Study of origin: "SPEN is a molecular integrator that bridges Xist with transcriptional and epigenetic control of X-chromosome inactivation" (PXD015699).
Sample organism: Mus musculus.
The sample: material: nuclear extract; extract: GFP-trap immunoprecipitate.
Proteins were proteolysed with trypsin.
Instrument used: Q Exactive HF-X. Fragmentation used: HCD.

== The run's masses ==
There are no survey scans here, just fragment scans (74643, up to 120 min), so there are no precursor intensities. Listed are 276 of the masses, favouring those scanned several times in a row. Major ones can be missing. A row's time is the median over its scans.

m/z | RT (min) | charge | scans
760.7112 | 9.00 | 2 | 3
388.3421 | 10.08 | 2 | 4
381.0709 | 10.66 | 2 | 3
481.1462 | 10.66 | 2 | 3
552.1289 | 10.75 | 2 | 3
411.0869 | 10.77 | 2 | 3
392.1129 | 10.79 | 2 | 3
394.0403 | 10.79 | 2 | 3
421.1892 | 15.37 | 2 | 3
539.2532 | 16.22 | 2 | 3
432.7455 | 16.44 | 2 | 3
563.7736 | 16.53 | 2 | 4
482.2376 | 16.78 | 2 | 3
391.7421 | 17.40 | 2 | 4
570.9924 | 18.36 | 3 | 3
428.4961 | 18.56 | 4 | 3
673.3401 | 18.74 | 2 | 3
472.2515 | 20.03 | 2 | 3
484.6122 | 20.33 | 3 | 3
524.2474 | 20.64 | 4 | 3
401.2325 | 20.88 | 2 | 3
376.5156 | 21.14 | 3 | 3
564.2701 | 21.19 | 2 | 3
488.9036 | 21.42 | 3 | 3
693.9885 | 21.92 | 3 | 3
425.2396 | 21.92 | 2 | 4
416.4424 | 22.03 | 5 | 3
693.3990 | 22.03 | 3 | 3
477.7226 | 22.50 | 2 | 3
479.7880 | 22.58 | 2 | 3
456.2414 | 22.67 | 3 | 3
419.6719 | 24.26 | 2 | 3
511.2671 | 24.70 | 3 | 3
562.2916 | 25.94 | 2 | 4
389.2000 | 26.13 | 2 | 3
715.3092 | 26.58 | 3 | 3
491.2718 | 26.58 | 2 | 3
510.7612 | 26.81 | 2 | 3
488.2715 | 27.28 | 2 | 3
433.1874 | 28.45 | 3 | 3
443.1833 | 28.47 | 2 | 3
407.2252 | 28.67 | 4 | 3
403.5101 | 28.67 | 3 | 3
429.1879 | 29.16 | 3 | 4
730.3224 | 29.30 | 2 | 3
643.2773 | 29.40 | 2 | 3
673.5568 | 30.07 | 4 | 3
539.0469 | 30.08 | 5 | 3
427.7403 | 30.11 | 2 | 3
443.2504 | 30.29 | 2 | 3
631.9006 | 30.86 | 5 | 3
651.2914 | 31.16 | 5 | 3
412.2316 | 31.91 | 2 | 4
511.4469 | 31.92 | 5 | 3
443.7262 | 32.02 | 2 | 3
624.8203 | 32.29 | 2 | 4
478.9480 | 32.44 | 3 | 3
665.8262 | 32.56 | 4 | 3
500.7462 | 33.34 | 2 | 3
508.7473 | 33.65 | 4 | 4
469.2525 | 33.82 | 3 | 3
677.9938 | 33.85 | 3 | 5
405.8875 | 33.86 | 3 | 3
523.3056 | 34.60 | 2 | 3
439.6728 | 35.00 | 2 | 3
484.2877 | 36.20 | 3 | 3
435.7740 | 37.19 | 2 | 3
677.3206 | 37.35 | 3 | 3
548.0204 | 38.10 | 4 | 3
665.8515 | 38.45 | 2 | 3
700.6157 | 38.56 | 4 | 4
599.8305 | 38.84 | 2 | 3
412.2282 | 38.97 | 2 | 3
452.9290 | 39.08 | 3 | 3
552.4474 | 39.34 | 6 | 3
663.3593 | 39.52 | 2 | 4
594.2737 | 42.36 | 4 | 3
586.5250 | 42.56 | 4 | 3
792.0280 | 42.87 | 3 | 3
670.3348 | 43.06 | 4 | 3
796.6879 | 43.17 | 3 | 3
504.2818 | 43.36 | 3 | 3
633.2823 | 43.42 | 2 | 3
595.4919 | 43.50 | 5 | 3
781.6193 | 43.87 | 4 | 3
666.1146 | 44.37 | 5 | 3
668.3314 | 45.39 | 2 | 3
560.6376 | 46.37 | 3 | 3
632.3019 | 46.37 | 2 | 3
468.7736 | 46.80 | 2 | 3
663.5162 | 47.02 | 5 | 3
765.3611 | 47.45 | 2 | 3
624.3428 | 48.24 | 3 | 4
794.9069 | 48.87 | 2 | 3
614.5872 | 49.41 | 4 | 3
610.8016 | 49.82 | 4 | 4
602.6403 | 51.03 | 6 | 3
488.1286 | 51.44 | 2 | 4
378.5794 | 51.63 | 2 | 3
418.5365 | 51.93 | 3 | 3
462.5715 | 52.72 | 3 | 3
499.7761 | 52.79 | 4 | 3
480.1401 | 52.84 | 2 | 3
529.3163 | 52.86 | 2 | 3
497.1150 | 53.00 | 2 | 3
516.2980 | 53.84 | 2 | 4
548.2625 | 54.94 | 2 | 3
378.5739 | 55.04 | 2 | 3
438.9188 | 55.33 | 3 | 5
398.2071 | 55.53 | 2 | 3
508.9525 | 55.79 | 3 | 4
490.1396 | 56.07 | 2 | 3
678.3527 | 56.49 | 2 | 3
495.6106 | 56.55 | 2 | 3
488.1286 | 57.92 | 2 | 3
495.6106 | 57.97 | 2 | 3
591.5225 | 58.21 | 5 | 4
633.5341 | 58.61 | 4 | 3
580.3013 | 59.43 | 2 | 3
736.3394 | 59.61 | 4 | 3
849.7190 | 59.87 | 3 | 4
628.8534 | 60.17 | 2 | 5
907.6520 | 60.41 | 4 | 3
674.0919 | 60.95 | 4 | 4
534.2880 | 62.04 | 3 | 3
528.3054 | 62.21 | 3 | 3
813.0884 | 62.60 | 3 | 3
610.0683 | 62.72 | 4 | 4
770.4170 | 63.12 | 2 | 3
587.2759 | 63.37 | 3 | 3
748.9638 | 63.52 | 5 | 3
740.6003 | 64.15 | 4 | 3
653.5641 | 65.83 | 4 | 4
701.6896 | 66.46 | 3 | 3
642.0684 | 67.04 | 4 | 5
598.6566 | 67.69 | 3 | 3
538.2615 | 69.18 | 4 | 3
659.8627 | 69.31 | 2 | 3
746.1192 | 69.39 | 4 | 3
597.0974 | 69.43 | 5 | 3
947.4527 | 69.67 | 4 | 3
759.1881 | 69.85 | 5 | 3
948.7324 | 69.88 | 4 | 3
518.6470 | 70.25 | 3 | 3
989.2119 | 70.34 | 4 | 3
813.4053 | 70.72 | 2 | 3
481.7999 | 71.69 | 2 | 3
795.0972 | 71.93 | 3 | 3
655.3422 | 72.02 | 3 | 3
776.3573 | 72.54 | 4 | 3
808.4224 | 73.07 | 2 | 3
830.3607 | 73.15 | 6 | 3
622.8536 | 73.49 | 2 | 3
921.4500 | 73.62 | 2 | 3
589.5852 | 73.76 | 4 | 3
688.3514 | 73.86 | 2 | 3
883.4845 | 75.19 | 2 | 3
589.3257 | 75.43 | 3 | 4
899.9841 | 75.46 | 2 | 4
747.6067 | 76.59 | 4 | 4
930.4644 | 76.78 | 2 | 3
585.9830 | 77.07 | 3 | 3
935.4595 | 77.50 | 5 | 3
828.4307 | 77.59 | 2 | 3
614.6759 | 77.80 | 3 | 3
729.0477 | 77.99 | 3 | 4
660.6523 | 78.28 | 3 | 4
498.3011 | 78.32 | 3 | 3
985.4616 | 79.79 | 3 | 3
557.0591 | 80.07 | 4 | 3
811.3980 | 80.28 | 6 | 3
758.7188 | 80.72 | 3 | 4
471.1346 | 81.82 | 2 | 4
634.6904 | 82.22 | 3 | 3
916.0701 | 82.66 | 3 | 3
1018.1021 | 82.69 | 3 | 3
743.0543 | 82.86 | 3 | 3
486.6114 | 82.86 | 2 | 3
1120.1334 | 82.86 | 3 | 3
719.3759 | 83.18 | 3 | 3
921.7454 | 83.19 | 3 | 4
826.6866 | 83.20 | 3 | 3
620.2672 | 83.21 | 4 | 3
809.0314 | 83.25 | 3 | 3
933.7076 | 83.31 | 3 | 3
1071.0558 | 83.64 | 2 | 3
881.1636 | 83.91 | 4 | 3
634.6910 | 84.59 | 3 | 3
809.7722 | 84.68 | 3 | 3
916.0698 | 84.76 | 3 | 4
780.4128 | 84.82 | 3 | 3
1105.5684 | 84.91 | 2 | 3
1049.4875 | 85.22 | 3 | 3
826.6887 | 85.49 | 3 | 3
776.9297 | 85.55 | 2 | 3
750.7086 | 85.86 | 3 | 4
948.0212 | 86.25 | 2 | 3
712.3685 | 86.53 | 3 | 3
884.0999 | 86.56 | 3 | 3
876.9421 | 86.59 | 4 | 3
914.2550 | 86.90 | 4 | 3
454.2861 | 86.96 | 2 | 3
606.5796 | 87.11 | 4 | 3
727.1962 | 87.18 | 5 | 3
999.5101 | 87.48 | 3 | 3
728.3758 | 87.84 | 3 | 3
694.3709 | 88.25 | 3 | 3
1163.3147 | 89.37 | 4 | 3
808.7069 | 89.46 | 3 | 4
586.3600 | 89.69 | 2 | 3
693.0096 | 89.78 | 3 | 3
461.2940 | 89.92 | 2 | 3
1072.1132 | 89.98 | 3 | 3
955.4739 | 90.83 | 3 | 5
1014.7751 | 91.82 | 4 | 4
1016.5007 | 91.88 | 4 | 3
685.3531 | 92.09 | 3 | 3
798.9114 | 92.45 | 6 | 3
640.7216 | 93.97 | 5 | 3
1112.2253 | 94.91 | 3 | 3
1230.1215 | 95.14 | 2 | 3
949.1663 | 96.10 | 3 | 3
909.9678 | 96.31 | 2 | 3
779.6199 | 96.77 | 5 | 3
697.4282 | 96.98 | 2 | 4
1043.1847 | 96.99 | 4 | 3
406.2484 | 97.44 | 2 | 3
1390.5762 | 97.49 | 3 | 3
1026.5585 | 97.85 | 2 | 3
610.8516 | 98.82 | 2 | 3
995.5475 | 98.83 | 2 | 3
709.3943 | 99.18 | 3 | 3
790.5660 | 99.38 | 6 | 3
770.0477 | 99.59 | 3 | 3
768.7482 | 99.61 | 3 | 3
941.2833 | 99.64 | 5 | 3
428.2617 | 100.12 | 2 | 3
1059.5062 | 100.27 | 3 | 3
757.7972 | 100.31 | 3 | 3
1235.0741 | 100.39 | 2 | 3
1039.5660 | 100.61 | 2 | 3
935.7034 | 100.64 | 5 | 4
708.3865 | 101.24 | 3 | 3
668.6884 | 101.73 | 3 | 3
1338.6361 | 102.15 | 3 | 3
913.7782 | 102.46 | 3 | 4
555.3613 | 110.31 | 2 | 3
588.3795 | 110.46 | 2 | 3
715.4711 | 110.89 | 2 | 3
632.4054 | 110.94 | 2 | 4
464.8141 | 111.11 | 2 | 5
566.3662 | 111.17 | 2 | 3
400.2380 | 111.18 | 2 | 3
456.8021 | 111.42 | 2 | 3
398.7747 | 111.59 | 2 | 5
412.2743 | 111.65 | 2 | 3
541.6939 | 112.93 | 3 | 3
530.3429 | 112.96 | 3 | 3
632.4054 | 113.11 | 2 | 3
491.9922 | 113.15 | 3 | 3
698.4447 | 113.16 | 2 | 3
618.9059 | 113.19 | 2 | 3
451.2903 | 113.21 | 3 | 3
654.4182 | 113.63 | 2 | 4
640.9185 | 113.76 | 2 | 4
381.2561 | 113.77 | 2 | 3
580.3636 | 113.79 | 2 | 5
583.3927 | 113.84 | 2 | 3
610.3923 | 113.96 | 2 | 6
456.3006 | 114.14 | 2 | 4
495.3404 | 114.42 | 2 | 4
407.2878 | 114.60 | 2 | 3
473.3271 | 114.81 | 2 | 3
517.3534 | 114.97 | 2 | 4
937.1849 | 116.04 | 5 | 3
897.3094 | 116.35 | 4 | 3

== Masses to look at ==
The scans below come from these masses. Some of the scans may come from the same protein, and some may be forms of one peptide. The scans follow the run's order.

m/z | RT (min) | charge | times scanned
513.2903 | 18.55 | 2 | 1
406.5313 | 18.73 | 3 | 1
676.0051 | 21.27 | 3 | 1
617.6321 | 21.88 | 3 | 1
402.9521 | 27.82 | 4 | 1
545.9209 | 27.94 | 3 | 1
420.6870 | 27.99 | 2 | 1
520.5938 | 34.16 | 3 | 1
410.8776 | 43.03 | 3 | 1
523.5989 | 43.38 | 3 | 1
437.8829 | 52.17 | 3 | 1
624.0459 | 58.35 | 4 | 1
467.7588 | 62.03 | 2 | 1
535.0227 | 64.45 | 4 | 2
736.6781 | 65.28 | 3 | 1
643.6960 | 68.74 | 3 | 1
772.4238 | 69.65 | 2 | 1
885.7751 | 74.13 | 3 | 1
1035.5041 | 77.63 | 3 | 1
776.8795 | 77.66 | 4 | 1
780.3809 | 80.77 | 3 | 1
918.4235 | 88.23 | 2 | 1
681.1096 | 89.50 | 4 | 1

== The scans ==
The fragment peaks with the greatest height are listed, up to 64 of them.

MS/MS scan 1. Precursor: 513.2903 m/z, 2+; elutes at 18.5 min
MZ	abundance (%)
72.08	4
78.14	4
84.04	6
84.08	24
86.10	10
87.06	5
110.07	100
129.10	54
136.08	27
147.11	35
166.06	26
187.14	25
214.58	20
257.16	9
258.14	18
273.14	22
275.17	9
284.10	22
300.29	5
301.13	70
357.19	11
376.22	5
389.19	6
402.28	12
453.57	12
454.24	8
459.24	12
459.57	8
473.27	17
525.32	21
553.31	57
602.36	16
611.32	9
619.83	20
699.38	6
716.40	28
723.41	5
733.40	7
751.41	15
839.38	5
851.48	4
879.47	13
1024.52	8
Fragment annotation:
| m/z | ion |
|---|---|
| 553.31 | b5 |
| 129.10 | y1-H2O |
| 147.11 | y1 |
| 84.08 | imm. K-NH3 |
| 525.32 | a5 |
| 258.14 | y2-NH3 |
| 473.27 | y4 |
| 751.41 | b7 |
| 879.47 | b8 |
| 357.19 | b3 |
| 275.17 | y2 |
| 257.16 | y2-H2O |
| 454.24 | b4 |
| 733.40 | b7-H2O |
| 84.04 | imm. E-H2O |
| 376.22 | y3 |
| 72.08 | imm. V |
Sequences that fit:
#1 RAEPVPTQK | almost certain, 99%
From: ZZ-type zinc finger-containing protein 3 (Zzz3, Q6KAQ7)
Likely also present: YHTINGHNAEVRK, 3+, precursor 513.60. Ions: b2 301.13, y3 402.28, y5 602.36, y6 716.40, y9 1024.52

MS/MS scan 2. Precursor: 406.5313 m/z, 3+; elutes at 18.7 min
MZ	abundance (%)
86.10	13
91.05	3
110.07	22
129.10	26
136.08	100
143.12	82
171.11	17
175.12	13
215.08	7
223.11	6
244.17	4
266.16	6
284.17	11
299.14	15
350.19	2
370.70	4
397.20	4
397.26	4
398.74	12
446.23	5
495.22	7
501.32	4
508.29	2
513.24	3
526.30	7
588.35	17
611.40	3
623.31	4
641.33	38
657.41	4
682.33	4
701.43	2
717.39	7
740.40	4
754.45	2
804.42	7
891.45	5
Fragment annotation:
| m/z | ion |
|---|---|
| 136.08 | imm. Y |
| 129.10 | y1-H2O |
| 588.35 | y5 |
| 299.14 | a2 |
| 717.39 | y6 |
| 804.42 | y7 |
| 446.23 | y8++ |
| 891.45 | y8 |
| 244.17 | y2 |
| 501.32 | y4 |
| 350.19 | y6-H2O++ |
Sequences that fit:
#1 YYSSESTRPK | almost certain, 99%
From: Structural maintenance of chromosomes protein 6 (Smc6, Q924W5)

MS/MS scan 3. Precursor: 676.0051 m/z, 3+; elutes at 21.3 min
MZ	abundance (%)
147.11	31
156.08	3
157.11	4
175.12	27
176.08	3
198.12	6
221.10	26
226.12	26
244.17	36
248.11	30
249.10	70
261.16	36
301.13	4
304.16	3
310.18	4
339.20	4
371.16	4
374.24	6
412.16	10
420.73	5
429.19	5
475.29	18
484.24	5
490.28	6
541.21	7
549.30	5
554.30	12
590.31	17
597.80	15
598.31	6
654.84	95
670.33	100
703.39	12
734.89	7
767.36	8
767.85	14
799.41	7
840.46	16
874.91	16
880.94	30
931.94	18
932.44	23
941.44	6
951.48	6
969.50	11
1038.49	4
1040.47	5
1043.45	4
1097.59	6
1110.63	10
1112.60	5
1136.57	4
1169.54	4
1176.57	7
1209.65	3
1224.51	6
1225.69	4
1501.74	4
Fragment annotation:
| m/z | ion |
|---|---|
| 670.33 | precursor-NH3+++ |
| 249.10 | b2-NH3 |
| 261.16 | y2 |
| 147.11 | y1 |
| 880.94 | y14++ |
| 248.11 | b2-H2O |
| 932.44 | b15-NH3++ iso1 |
| 475.29 | y4 |
| 931.94 | b15-NH3++ |
| 590.31 | y5 |
| 840.46 | y7 |
| 874.91 | b14-NH3++ |
| 767.85 | b12-NH3++ |
| 703.39 | y6 |
| 969.50 | y8 |
| 412.16 | b3-NH3 |
| 767.36 | b12-H2O++ |
| 541.21 | b4-NH3 |
| 799.41 | y13++ |
| 734.89 | y12++ |
| 1097.59 | y9 |
| 951.48 | y8-H2O |
| 374.24 | y3 |
| 549.30 | y9++ |
| 420.73 | y7++ |
| 1040.47 | b8-NH3 |
| 429.19 | b3 |
| 301.13 | int HY |
Sequences that fit:
#1 QHYEDKQKEHLDTLNK | almost certain, 99%
From: Structural maintenance of chromosomes protein 6 (Smc6, Q924W5)

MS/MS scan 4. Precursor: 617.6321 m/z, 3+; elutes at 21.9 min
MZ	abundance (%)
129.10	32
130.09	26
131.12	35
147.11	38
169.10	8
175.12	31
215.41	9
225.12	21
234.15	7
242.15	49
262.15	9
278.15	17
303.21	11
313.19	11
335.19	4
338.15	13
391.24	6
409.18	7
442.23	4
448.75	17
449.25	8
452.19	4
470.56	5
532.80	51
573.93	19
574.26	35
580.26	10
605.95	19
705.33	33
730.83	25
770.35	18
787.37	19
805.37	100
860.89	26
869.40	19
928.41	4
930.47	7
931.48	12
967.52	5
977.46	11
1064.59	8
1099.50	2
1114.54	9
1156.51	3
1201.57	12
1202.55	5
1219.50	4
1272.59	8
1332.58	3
Fragment annotation:
| m/z | ion |
|---|---|
| 805.37 | y14++ |
| 242.15 | b2 |
| 147.11 | y1 |
| 705.33 | y12++ |
| 129.10 | y1-H2O |
| 860.89 | y15-NH3++ |
| 130.09 | y1-NH3 |
| 730.83 | b13++ |
| 225.12 | b2-NH3 |
| 787.37 | b14++ |
| 869.40 | y15++ |
| 278.15 | y2 |
| 338.15 | int AEH |
| 1201.57 | y10 |
| 313.19 | b3 |
| 977.46 | y8 |
| 1114.54 | y9 |
| 1272.59 | y11 |
| 409.18 | int AEHA |
| 391.24 | y3 |
| 1202.55 | b11 |
| 442.23 | b4 |
Sequences that fit:
#1 IQAEHASHGDREEIMK | almost certain, 99%
From: Structural maintenance of chromosomes protein 6 (Smc6, Q924W5)

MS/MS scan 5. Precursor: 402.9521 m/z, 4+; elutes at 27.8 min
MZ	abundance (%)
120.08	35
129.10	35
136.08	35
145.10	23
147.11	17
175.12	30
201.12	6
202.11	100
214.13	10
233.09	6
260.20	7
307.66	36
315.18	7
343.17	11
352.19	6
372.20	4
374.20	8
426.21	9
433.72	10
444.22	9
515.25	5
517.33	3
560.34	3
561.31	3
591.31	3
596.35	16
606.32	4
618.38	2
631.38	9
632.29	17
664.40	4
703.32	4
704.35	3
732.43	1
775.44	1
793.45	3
Fragment annotation:
| m/z | ion |
|---|---|
| 129.10 | y1-H2O |
| 120.08 | imm. F |
| 147.11 | y1 |
| 343.17 | b3 |
| 214.13 | b2 |
| 444.22 | b4 |
| 426.21 | b4-H2O |
| 315.18 | a3 |
| 260.20 | y2 |
| 664.40 | y5 |
| 793.45 | y6 |
| 517.33 | y4 |
| 775.44 | y6-H2O |
Sequences that fit:
#1 RGETENEEFEKLK | almost certain, 99%
From: Caldesmon 1 (Cald1, E9QA16)

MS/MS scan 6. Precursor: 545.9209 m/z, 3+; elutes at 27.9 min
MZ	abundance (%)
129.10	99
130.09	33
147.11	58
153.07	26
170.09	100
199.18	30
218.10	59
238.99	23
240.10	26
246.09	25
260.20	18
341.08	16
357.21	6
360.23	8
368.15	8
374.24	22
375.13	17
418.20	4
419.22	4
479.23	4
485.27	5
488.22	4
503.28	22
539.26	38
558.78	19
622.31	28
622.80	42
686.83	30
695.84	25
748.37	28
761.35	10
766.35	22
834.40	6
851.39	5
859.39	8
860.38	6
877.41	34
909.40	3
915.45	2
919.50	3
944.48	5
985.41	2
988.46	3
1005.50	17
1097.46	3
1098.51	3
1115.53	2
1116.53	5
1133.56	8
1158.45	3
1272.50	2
Fragment annotation:
| m/z | ion |
|---|---|
| 129.10 | y1-H2O |
| 218.10 | a2 |
| 147.11 | y1 |
| 622.80 | y10-NH3++ |
| 877.41 | y7 |
| 130.09 | y1-NH3 |
| 686.83 | y11-H2O++ |
| 748.37 | y6 |
| 622.31 | y10-H2O++ |
| 695.84 | y11++ |
| 246.09 | b2 |
| 503.28 | y4 |
| 374.24 | y3 |
| 558.78 | y9-NH3++ |
| 260.20 | y2 |
| 1005.50 | y8 |
| 375.13 | b3 |
| 761.35 | y12++ |
| 1133.56 | y9 |
| 860.38 | y7-NH3 |
| 357.21 | y3-NH3 |
| 485.27 | y4-H2O |
| 1116.53 | y9-NH3 |
| 488.22 | int MENL |
| 985.41 | b8-NH3 |
Sequences that fit:
#1 NMEQQKENMENLK | almost certain, 99%
From: Structural maintenance of chromosomes protein 6 (Smc6, Q924W5)

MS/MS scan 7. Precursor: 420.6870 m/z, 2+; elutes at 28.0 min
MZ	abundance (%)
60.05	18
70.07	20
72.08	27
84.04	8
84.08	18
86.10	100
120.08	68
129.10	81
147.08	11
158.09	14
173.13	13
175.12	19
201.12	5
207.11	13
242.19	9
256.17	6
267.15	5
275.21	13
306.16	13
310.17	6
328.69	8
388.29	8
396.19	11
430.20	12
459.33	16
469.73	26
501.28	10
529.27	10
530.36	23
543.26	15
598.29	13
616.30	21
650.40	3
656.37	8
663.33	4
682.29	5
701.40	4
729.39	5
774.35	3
Fragment annotation:
| m/z | ion |
|---|---|
| 120.08 | imm. F |
| 175.12 | y1 |
| 60.05 | imm. S |
| 158.09 | y1-NH3 |
| 306.16 | y2 |
| 682.29 | y5 |
Sequences that fit:
#1 ASFNDMR | highly likely, 90%
From: Structural maintenance of chromosomes protein 6 (Smc6, Q924W5)

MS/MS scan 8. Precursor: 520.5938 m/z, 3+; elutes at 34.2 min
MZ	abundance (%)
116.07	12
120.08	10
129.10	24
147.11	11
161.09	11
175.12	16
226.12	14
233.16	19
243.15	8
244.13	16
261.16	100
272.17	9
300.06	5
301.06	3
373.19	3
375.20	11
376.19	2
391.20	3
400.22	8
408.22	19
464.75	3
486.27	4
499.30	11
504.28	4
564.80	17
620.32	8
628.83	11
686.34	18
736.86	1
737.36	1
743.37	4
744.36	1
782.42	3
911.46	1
Fragment annotation:
| m/z | ion |
|---|---|
| 686.34 | y11++ |
| 564.80 | y9++ |
| 175.12 | y1 |
| 161.09 | a2 |
| 628.83 | y10++ |
| 400.22 | y6++ |
| 620.32 | y10-NH3++ |
| 464.75 | y7++ |
| 782.42 | y6-NH3 |
| 737.36 | y12++ iso1 |
| 911.46 | y7-NH3 |
| 736.86 | y12++ |
Sequences that fit:
#1 STDQSLEPERLER | almost certain, 99%
From: Structural maintenance of chromosomes protein 6 (Smc6, Q924W5)

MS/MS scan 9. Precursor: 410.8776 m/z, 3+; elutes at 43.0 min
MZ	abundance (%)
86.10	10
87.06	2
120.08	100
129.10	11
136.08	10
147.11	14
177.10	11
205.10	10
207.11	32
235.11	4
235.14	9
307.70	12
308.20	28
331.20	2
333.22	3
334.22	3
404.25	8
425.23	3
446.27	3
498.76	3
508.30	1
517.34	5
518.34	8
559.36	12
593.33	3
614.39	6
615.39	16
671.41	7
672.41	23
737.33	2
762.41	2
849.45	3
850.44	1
Fragment annotation:
| m/z | ion |
|---|---|
| 120.08 | imm. F |
| 207.11 | a2 |
| 147.11 | y1 |
| 129.10 | y1-H2O |
| 86.10 | imm. L/I |
| 235.11 | b2 |
| 498.76 | y8++ |
| 849.45 | y7 |
| 425.23 | y7++ |
| 762.41 | y6 |
Sequences that fit:
#1 SFFSDKQMIK | highly likely, 90%
From: DNA replication licensing factor MCM4 (Mcm4, P49717)

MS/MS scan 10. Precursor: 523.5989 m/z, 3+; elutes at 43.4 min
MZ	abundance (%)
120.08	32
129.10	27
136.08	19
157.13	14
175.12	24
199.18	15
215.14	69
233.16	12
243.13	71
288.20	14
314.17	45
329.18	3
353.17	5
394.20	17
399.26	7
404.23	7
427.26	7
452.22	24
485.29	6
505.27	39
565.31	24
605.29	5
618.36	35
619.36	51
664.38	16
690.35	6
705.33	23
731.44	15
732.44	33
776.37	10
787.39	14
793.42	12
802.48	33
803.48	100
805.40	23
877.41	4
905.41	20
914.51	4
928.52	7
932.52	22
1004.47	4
Fragment annotation:
| m/z | ion |
|---|---|
| 120.08 | imm. F |
| 175.12 | y1 |
| 565.31 | y4 |
| 452.22 | y3 |
| 705.33 | b6 |
| 905.41 | b8 |
| 136.08 | imm. Y |
| 664.38 | y5 |
| 793.42 | y6 |
| 776.37 | b7 |
| 353.17 | b6++ |
| 877.41 | a8 |
Sequences that fit:
#1 TRAFNDAEVLYNR | almost certain, 99%
From: Structural maintenance of chromosomes protein 6 (Smc6, Q924W5)
Likely also present: LEALITQTR, 2+, precursor 522.81. Ions: b2 243.13, b3 314.17, y3 404.23, b4 427.26, y4 505.27, y5 618.36, y6 731.44, y7 802.48

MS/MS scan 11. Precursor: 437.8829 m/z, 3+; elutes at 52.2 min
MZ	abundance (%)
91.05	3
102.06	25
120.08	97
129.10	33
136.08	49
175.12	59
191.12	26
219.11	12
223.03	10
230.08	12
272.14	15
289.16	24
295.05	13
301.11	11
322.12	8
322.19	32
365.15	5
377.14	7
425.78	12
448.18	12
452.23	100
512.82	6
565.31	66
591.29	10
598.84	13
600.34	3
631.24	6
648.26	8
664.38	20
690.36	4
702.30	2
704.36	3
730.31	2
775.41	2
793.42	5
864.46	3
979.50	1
Relative to scan 10, the neutral mass is about 257.15 Da lighter. The peaks in common include that scan's y1, y3, y4, y5 and y6. Moved by the same mass: that scan's b6 to 448.18 (b4 here), b8 to 648.26 (b6 here).
Fragment annotation:
| m/z | ion |
|---|---|
| 452.23 | y3 |
| 120.08 | imm. F |
| 565.31 | y4 |
| 175.12 | y1 |
| 136.08 | imm. Y |
| 191.12 | a2 |
| 102.06 | imm. E |
| 289.16 | y2 |
| 664.38 | y5 |
| 272.14 | y2-NH3 |
| 448.18 | b4 |
| 219.11 | b2 |
| 230.08 | int ND |
| 301.11 | int NDA |
| 648.26 | b6 |
| 377.14 | int FND |
| 631.24 | b6-NH3 |
| 793.42 | y6 |
| 864.46 | y7 |
| 730.31 | b7-NH3 |
| 775.41 | y6-H2O |
Sequences that fit:
#1 AFNDAEVLYNR | almost certain, 99%
From: Structural maintenance of chromosomes protein 6 (Smc6, Q924W5)

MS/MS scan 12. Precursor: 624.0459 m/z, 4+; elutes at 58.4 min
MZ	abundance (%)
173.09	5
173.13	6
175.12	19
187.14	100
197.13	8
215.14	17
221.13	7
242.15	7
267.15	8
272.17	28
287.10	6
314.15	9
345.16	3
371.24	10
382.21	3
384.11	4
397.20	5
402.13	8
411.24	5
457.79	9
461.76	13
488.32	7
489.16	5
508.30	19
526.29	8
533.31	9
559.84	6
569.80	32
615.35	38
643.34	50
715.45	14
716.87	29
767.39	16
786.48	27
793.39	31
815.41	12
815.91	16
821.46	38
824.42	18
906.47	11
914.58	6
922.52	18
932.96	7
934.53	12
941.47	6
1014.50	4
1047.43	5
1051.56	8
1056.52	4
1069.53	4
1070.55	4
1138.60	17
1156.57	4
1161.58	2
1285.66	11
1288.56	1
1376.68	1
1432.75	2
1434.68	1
Fragment annotation:
| m/z | ion |
|---|---|
| 793.39 | y6 |
| 175.12 | y1 |
| 906.47 | y7 |
| 533.31 | y4 |
| 397.20 | y6++ |
| 173.09 | b2 |
| 1069.53 | y8 |
| 1156.57 | y9 |
Sequences that fit:
#1 ATQLEQMKEDYSYIMETKER | highly likely, 90%
From: Structural maintenance of chromosomes protein 6 (Smc6, Q924W5)

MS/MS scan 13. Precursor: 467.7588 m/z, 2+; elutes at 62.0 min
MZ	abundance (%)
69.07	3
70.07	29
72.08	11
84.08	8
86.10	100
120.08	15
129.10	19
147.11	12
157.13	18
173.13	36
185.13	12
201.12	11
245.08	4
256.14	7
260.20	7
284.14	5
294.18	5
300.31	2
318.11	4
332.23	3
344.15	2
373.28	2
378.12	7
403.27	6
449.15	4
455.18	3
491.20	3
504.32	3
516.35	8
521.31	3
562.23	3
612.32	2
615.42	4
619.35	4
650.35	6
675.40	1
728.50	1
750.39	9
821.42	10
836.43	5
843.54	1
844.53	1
Fragment annotation:
| m/z | ion |
|---|---|
| 86.10 | imm. L/I |
| 129.10 | y1-H2O |
| 157.13 | a2 |
| 185.13 | b2 |
| 147.11 | y1 |
| 821.42 | y7 |
| 750.39 | y6 |
| 84.08 | imm. K-NH3 |
| 260.20 | y2 |
| 378.12 | int MDM |
| 318.11 | int AMD |
| 449.15 | int AMDM |
| 619.35 | y5 |
| 504.32 | y4 |
| 562.23 | b5 |
| 491.20 | int MDMI |
| 373.28 | y3 |
Sequences that fit:
#1 IAMDMILK | almost certain, 99%
From: Structural maintenance of chromosomes protein 6 (Smc6, Q924W5)

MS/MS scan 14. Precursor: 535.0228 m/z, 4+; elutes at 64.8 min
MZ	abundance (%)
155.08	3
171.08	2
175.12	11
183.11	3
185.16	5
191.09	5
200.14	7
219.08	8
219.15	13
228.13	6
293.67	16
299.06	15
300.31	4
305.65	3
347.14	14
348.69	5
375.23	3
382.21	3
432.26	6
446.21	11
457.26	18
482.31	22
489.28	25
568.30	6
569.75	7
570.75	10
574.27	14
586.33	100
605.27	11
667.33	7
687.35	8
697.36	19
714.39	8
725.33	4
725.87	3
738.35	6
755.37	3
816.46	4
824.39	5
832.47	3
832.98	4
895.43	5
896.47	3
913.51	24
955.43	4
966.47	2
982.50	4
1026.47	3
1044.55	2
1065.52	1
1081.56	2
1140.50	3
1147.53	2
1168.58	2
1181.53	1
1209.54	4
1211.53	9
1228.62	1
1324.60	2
Fragment annotation: none
Sequences that fit: no confident match

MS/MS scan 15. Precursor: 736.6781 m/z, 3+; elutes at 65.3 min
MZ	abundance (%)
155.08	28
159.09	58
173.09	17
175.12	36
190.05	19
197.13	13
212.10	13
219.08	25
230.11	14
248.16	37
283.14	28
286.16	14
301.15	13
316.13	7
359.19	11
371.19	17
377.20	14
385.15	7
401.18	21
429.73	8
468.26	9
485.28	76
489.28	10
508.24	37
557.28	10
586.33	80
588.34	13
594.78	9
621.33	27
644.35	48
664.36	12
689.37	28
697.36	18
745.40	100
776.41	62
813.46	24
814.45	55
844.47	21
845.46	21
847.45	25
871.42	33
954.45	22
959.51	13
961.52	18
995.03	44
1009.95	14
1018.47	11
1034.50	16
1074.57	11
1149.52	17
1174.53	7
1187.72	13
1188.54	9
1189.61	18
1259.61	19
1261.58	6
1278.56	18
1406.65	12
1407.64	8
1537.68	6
Relative to scan 12, the neutral mass is about 285.14 Da lighter. Recurring here: that scan's b2. Shifted by that mass: that scan's y4 to 248.16 (y2 here), y6 to 508.24 (y4 here), y7 to 621.33 (y5 here), y9 to 871.42 (y7 here).
Fragment annotation:
| m/z | ion |
|---|---|
| 248.16 | y2 |
| 508.24 | y4 |
| 871.42 | y7 |
| 155.08 | b2-H2O |
| 283.14 | b3-H2O |
| 621.33 | y5 |
| 954.45 | y15++ |
| 1278.56 | y10 |
| 173.09 | b2 |
| 371.19 | int QLE |
| 1149.52 | y9 |
| 1034.50 | y8 |
| 377.20 | y3 |
| 1009.95 | y16-NH3++ |
| 301.15 | b3 |
| 1406.65 | y11 |
| 359.19 | y3-H2O |
| 1018.47 | y16++ |
| 1174.53 | b10 |
| 1537.68 | y12 |
Sequences that fit:
#1 ATQLEQMKEDYSYIMETK | almost certain, 99%
From: Structural maintenance of chromosomes protein 6 (Smc6, Q924W5)

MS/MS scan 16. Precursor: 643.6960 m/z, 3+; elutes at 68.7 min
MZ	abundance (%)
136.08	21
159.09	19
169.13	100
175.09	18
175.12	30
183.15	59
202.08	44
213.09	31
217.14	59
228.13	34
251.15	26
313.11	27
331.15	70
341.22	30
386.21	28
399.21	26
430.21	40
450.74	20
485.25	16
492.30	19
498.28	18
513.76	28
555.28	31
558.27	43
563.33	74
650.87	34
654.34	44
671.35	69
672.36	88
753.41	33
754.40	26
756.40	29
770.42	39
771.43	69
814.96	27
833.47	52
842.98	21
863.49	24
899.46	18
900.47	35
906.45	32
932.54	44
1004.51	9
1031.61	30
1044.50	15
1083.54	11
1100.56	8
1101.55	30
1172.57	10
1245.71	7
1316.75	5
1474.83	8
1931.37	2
Fragment annotation:
| m/z | ion |
|---|---|
| 217.14 | a2 |
| 833.47 | y8 |
| 932.54 | y9 |
| 1031.61 | y10 |
| 842.98 | y17++ |
| 1474.83 | y15 |
| 1245.71 | y12 |
| 1316.75 | y13 |
Sequences that fit:
#1 LMPLGTADVVVSDVKLSGK | highly likely, 90%
From: Multivesicular body subunit 12A (Mvb12a, Q78HU3)

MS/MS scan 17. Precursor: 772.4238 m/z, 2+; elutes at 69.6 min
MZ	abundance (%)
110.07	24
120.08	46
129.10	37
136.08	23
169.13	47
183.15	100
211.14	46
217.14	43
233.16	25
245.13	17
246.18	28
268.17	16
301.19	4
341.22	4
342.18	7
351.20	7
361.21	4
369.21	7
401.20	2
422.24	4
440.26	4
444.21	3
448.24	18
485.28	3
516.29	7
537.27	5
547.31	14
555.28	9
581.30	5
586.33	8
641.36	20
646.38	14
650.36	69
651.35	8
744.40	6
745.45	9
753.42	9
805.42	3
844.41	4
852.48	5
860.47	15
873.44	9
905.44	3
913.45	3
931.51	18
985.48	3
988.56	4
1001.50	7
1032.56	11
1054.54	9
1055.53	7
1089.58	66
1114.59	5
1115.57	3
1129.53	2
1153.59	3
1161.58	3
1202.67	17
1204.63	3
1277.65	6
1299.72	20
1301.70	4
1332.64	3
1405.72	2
Against scan 16, this peptide measures about 385.23 Da lighter. Shifted by that mass: that scan's y8 to 448.24 (y4 here), y9 to 547.31 (y5 here), y10 to 646.38 (y6 here), y12 to 860.47 (y8 here), y13 to 931.51 (y9 here).
Fragment annotation:
| m/z | ion |
|---|---|
| 183.15 | int PL-CO |
| 650.36 | y13++ |
| 1089.58 | y11 |
| 211.14 | int PL |
| 217.14 | a2 |
| 129.10 | y1-H2O |
| 246.18 | y2 |
| 1299.72 | y13 |
| 641.36 | y13-H2O++ |
| 448.24 | y4 |
| 931.51 | y9 |
| 1202.67 | y12 |
| 245.13 | b2 |
| 268.17 | int PLG |
| 860.47 | y8 |
| 547.31 | y5 |
| 646.38 | y6 |
| 1032.56 | y10 |
| 555.28 | int PLGTAD |
| 369.21 | int PLGT |
| 342.18 | b3 |
| 361.21 | y3 |
| 401.20 | int VVSD |
Sequences that fit:
#1 LMPLGTADVVVSDVK | almost certain, 99%
From: Multivesicular body subunit 12A (Mvb12a, Q78HU3)

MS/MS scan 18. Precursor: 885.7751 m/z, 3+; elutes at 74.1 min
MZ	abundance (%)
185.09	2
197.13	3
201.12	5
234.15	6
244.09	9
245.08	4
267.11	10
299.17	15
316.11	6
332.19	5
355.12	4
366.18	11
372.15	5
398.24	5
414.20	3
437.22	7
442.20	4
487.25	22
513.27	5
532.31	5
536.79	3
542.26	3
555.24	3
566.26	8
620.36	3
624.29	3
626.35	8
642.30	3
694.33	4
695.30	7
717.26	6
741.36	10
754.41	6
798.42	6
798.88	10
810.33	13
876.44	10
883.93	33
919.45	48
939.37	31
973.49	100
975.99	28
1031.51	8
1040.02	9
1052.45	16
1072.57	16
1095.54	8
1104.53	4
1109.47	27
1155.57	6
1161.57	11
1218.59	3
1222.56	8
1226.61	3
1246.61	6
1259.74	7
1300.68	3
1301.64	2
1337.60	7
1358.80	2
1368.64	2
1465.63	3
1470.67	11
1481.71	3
Fragment annotation:
| m/z | ion |
|---|---|
| 973.49 | y9 |
| 487.25 | y9++ |
| 1072.57 | y10 |
| 299.17 | b3 |
| 1470.67 | b15 |
| 876.44 | y8 |
| 244.09 | int DGA |
| 626.35 | b6 |
| 754.41 | b7 |
| 316.11 | int AED |
| 1155.57 | b12 |
| 532.31 | y5 |
| 332.19 | y3 |
| 513.27 | b5 |
| 398.24 | b4 |
| 442.20 | int PSEQ |
| 1226.61 | b13 |
| 1300.68 | y12 |
| 536.79 | y10++ |
Sequences that fit:
#1 GLQVDLQSDGAAAEDIVPSEQSLGQK | almost certain, 99%
From: DNA replication licensing factor MCM4 (Mcm4, P49717)

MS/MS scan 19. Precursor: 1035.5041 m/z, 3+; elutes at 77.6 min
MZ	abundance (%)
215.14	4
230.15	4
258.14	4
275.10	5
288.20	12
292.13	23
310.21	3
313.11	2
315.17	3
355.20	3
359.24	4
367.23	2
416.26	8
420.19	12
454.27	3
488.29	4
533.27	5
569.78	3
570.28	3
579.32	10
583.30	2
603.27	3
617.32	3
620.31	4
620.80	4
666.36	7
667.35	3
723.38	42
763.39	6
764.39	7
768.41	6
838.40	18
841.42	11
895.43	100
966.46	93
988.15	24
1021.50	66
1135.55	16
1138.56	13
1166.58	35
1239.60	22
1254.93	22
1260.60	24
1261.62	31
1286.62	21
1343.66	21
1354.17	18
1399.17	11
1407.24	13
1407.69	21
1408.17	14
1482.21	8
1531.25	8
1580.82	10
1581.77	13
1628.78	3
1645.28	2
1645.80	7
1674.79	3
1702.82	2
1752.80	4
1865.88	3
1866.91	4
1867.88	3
Fragment annotation:
| m/z | ion |
|---|---|
| 895.43 | y7 |
| 292.13 | b2 |
| 1239.60 | y10 |
| 1286.62 | y22++ |
| 1138.56 | y9 |
| 420.19 | b3 |
| 288.20 | y2 |
| 764.39 | y6 |
| 275.10 | b2-NH3 |
| 533.27 | b4 |
| 620.31 | y10++ |
| 359.24 | y3 |
| 488.29 | y4 |
| 1752.80 | b15 |
| 1865.88 | b16 |
| 617.32 | y5 |
| 570.28 | y9++ iso1 |
| 569.78 | y9++ |
Sequences that fit:
#1 YQQLFEDIRGQSDTAITKDMFEEALR | highly likely, 90%
From: DNA replication licensing factor MCM4 (Mcm4, P49717)

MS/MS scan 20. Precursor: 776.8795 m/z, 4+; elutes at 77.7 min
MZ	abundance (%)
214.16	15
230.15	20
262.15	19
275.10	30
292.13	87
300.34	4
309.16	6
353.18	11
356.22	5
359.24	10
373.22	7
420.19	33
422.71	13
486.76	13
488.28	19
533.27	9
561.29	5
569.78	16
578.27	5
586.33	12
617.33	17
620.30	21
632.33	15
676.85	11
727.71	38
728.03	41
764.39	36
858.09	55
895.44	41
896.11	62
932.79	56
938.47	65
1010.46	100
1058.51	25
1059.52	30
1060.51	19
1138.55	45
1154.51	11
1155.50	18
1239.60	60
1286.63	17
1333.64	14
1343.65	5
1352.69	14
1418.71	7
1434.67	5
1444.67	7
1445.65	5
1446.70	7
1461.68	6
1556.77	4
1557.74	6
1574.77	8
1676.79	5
Same neutral mass as scan 19, at another charge and at about the same time. Shared peaks include scan 19's y5, y6, y7, y9, y9++, y10, y10++ and y22++.
Fragment annotation:
| m/z | ion |
|---|---|
| 1010.46 | y8 |
| 292.13 | b2 |
| 938.47 | y24+++ |
| 1239.60 | y10 |
| 858.09 | y22+++ |
| 1138.55 | y9 |
| 895.44 | y7 |
| 727.71 | y19+++ |
| 764.39 | y6 |
| 420.19 | b3 |
| 275.10 | b2-NH3 |
| 620.30 | y10++ |
| 230.15 | int TK |
| 488.28 | y4 |
| 617.33 | y5 |
| 1286.63 | y22++ |
| 569.78 | y9++ |
| 1352.69 | y11 |
| 676.85 | y11++ |
| 359.24 | y3 |
| 533.27 | b4 |
Sequences that fit:
#1 YQQLFEDIRGQSDTAITKDMFEEALR | almost certain, 99%
From: DNA replication licensing factor MCM4 (Mcm4, P49717)

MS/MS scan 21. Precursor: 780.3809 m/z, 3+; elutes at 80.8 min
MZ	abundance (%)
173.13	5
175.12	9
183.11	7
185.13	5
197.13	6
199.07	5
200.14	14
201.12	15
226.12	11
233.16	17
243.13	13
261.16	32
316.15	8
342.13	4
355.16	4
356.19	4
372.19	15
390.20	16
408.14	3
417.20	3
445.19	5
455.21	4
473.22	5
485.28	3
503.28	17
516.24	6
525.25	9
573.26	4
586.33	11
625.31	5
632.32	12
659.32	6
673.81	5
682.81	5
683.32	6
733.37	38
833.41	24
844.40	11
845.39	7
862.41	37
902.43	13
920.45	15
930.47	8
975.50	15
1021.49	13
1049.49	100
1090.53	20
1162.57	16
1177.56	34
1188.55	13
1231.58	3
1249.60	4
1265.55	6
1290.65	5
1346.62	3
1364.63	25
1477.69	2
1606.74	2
Fragment annotation:
| m/z | ion |
|---|---|
| 1049.49 | b9 |
| 733.37 | y6 |
| 862.41 | y7 |
| 1177.56 | y10 |
| 261.16 | b2 |
| 1364.63 | b12 |
| 833.41 | b7 |
| 1090.53 | y9 |
| 503.28 | y4 |
| 233.16 | a2 |
| 1162.57 | b10 |
| 390.20 | y3 |
| 372.19 | y3-H2O |
| 975.50 | y8 |
| 920.45 | b8 |
| 201.12 | int LS |
| 243.13 | int EI |
| 1021.49 | a9 |
| 902.43 | b8-H2O |
| 632.32 | y5 |
| 844.40 | y7-H2O |
| 525.25 | b9++ |
| 316.15 | int ISD |
| 845.39 | y7-NH3 |
| 183.11 | int LS-H2O |
| 516.24 | b9-H2O++ |
| 445.19 | int DSEI |
| 625.31 | b11++ |
| 173.13 | int LS-CO |
| 673.81 | b12-H2O++ |
| 682.81 | b12++ |
| 1290.65 | y11 |
| 473.22 | int LETE |
| 1249.60 | b11 |
| 1346.62 | b12-H2O |
| 1606.74 | b14 |
Sequences that fit:
#1 FLSRDVDSEISDLETEIENK | almost certain, 99%
From: Structural maintenance of chromosomes protein 6 (Smc6, Q924W5)

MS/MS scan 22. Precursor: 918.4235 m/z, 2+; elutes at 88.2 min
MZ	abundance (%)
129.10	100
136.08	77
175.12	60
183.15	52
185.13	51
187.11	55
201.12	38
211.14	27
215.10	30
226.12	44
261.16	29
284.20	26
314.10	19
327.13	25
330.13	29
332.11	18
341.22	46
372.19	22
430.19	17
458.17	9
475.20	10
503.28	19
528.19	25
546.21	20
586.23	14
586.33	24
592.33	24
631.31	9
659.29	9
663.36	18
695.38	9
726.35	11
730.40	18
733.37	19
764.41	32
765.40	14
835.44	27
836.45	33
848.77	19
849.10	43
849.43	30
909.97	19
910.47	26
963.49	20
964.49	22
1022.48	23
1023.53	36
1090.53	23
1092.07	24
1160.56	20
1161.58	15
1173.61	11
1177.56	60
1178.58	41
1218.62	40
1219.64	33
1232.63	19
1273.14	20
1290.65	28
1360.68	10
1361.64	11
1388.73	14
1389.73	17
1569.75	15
Relative to scan 21, this peptide measures about 503.29 Da lighter. Recurring here: scan 21's y4, y6, y9, y10 and y11. Shifted by that mass: scan 21's b7 to 330.13 (b3 here), b9 to 546.21 (b5 here), b10 to 659.29 (b6 here).
Fragment annotation:
| m/z | ion |
|---|---|
| 129.10 | y1-H2O |
| 1177.56 | y10 |
| 187.11 | a2 |
| 215.10 | b2 |
| 261.16 | y2 |
| 330.13 | b3 |
| 1290.65 | y11 |
| 528.19 | b5-H2O |
| 1090.53 | y9 |
| 372.19 | y3-H2O |
| 546.21 | b5 |
| 314.10 | int DSE-H2O |
| 503.28 | y4 |
| 733.37 | y6 |
| 332.11 | int DSE |
| 659.29 | b6 |
Sequences that fit:
#1 DVDSEISDLETEIENK | almost certain, 99%
From: Structural maintenance of chromosomes protein 6 (Smc6, Q924W5)

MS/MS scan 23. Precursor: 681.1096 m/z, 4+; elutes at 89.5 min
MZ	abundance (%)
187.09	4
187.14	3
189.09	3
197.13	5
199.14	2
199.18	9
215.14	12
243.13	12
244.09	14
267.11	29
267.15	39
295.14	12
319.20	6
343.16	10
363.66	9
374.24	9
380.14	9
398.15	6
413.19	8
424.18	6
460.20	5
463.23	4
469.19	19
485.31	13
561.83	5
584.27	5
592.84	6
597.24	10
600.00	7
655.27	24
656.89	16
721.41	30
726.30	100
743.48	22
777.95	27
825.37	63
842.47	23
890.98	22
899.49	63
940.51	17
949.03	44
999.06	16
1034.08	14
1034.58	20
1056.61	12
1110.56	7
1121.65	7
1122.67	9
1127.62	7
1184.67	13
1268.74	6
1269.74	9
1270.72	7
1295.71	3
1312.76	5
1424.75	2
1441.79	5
Fragment annotation:
| m/z | ion |
|---|---|
| 726.30 | b6 |
| 899.49 | y15++ |
| 825.37 | b7 |
| 949.03 | y16++ |
| 721.41 | y12++ |
| 267.11 | b2 |
| 777.95 | y13++ |
| 655.27 | b5 |
| 842.47 | y14++ |
| 890.98 | y15-NH3++ |
| 1034.58 | y18++ iso1 |
| 469.19 | b4 |
| 940.51 | y16-NH3++ |
| 656.89 | y11++ |
| 244.09 | int NE |
| 1034.08 | y18++ |
| 1184.67 | y10 |
| 1056.61 | y9 |
| 215.14 | int EI-CO |
| 243.13 | int EI |
| 343.16 | int VNE |
| 363.66 | b6++ |
| 374.24 | y3 |
| 380.14 | b3-H2O |
| 413.19 | b7++ |
| 600.00 | y15+++ |
| 398.15 | b3 |
| 592.84 | y10++ |
| 460.20 | int MAWA |
| 1312.76 | y11 |
| 584.27 | b10++ |
| 199.14 | int VV |
Sequences that fit:
#1 HEMAWAVVNEIEKQLNAIRDNIK | almost certain, 99%
From: Structural maintenance of chromosomes protein 6 (Smc6, Q924W5)

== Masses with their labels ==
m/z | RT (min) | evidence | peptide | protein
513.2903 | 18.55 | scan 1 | RAEPVPTQK | Zzz3
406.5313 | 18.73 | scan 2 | YYSSESTRPK | Smc6
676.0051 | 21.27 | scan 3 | QHYEDKQKEHLDTLNK | Smc6
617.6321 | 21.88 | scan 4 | IQAEHASHGDREEIMK | Smc6
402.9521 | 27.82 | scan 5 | RGETENEEFEKLK | Cald1
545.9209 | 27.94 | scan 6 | NMEQQKENMENLK | Smc6
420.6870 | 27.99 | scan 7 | ASFNDMR | Smc6
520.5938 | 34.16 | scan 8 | STDQSLEPERLER | Smc6
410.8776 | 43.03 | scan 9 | SFFSDKQMIK | Mcm4
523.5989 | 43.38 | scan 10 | TRAFNDAEVLYNR | Smc6
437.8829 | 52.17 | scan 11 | AFNDAEVLYNR | Smc6
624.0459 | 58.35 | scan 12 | ATQLEQMKEDYSYIMETKER | Smc6
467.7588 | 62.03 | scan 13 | IAMDMILK | Smc6
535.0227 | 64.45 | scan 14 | no label | -
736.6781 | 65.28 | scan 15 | ATQLEQMKEDYSYIMETK | Smc6
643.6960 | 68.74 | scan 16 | LMPLGTADVVVSDVKLSGK | Mvb12a
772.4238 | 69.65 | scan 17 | LMPLGTADVVVSDVK | Mvb12a
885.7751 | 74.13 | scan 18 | GLQVDLQSDGAAAEDIVPSEQSLGQK | Mcm4
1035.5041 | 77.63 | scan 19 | YQQLFEDIRGQSDTAITKDMFEEALR | Mcm4
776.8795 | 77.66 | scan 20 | YQQLFEDIRGQSDTAITKDMFEEALR | Mcm4
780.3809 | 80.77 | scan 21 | FLSRDVDSEISDLETEIENK | Smc6
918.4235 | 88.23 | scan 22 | DVDSEISDLETEIENK | Smc6
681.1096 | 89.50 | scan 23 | HEMAWAVVNEIEKQLNAIRDNIK | Smc6

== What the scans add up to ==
- Scans 2, 3, 4, 6, 7, 8, 10, 11, 12, 13, 15, 21, 22 and 23: 14 peptides of Structural maintenance of chromosomes protein 6 (Smc6, Q924W5). These scans cover residues 219-238, 282-304, 363-375, 400-412, 655-684, 764-776, 822-837, 884-899, 985-991 and 1034-1041 of its 1097 residues.
- Scans 9, 18, 19 and 20: 3 peptides of DNA replication licensing factor MCM4 (Mcm4, P49717). These scans cover residues 123-148, 343-352 and 819-844 of its 862 residues.
- Scans 16 and 17: 2 peptides of Multivesicular body subunit 12A (Mvb12a, Q78HU3). These scans cover residues 107-125 of its 271 residues.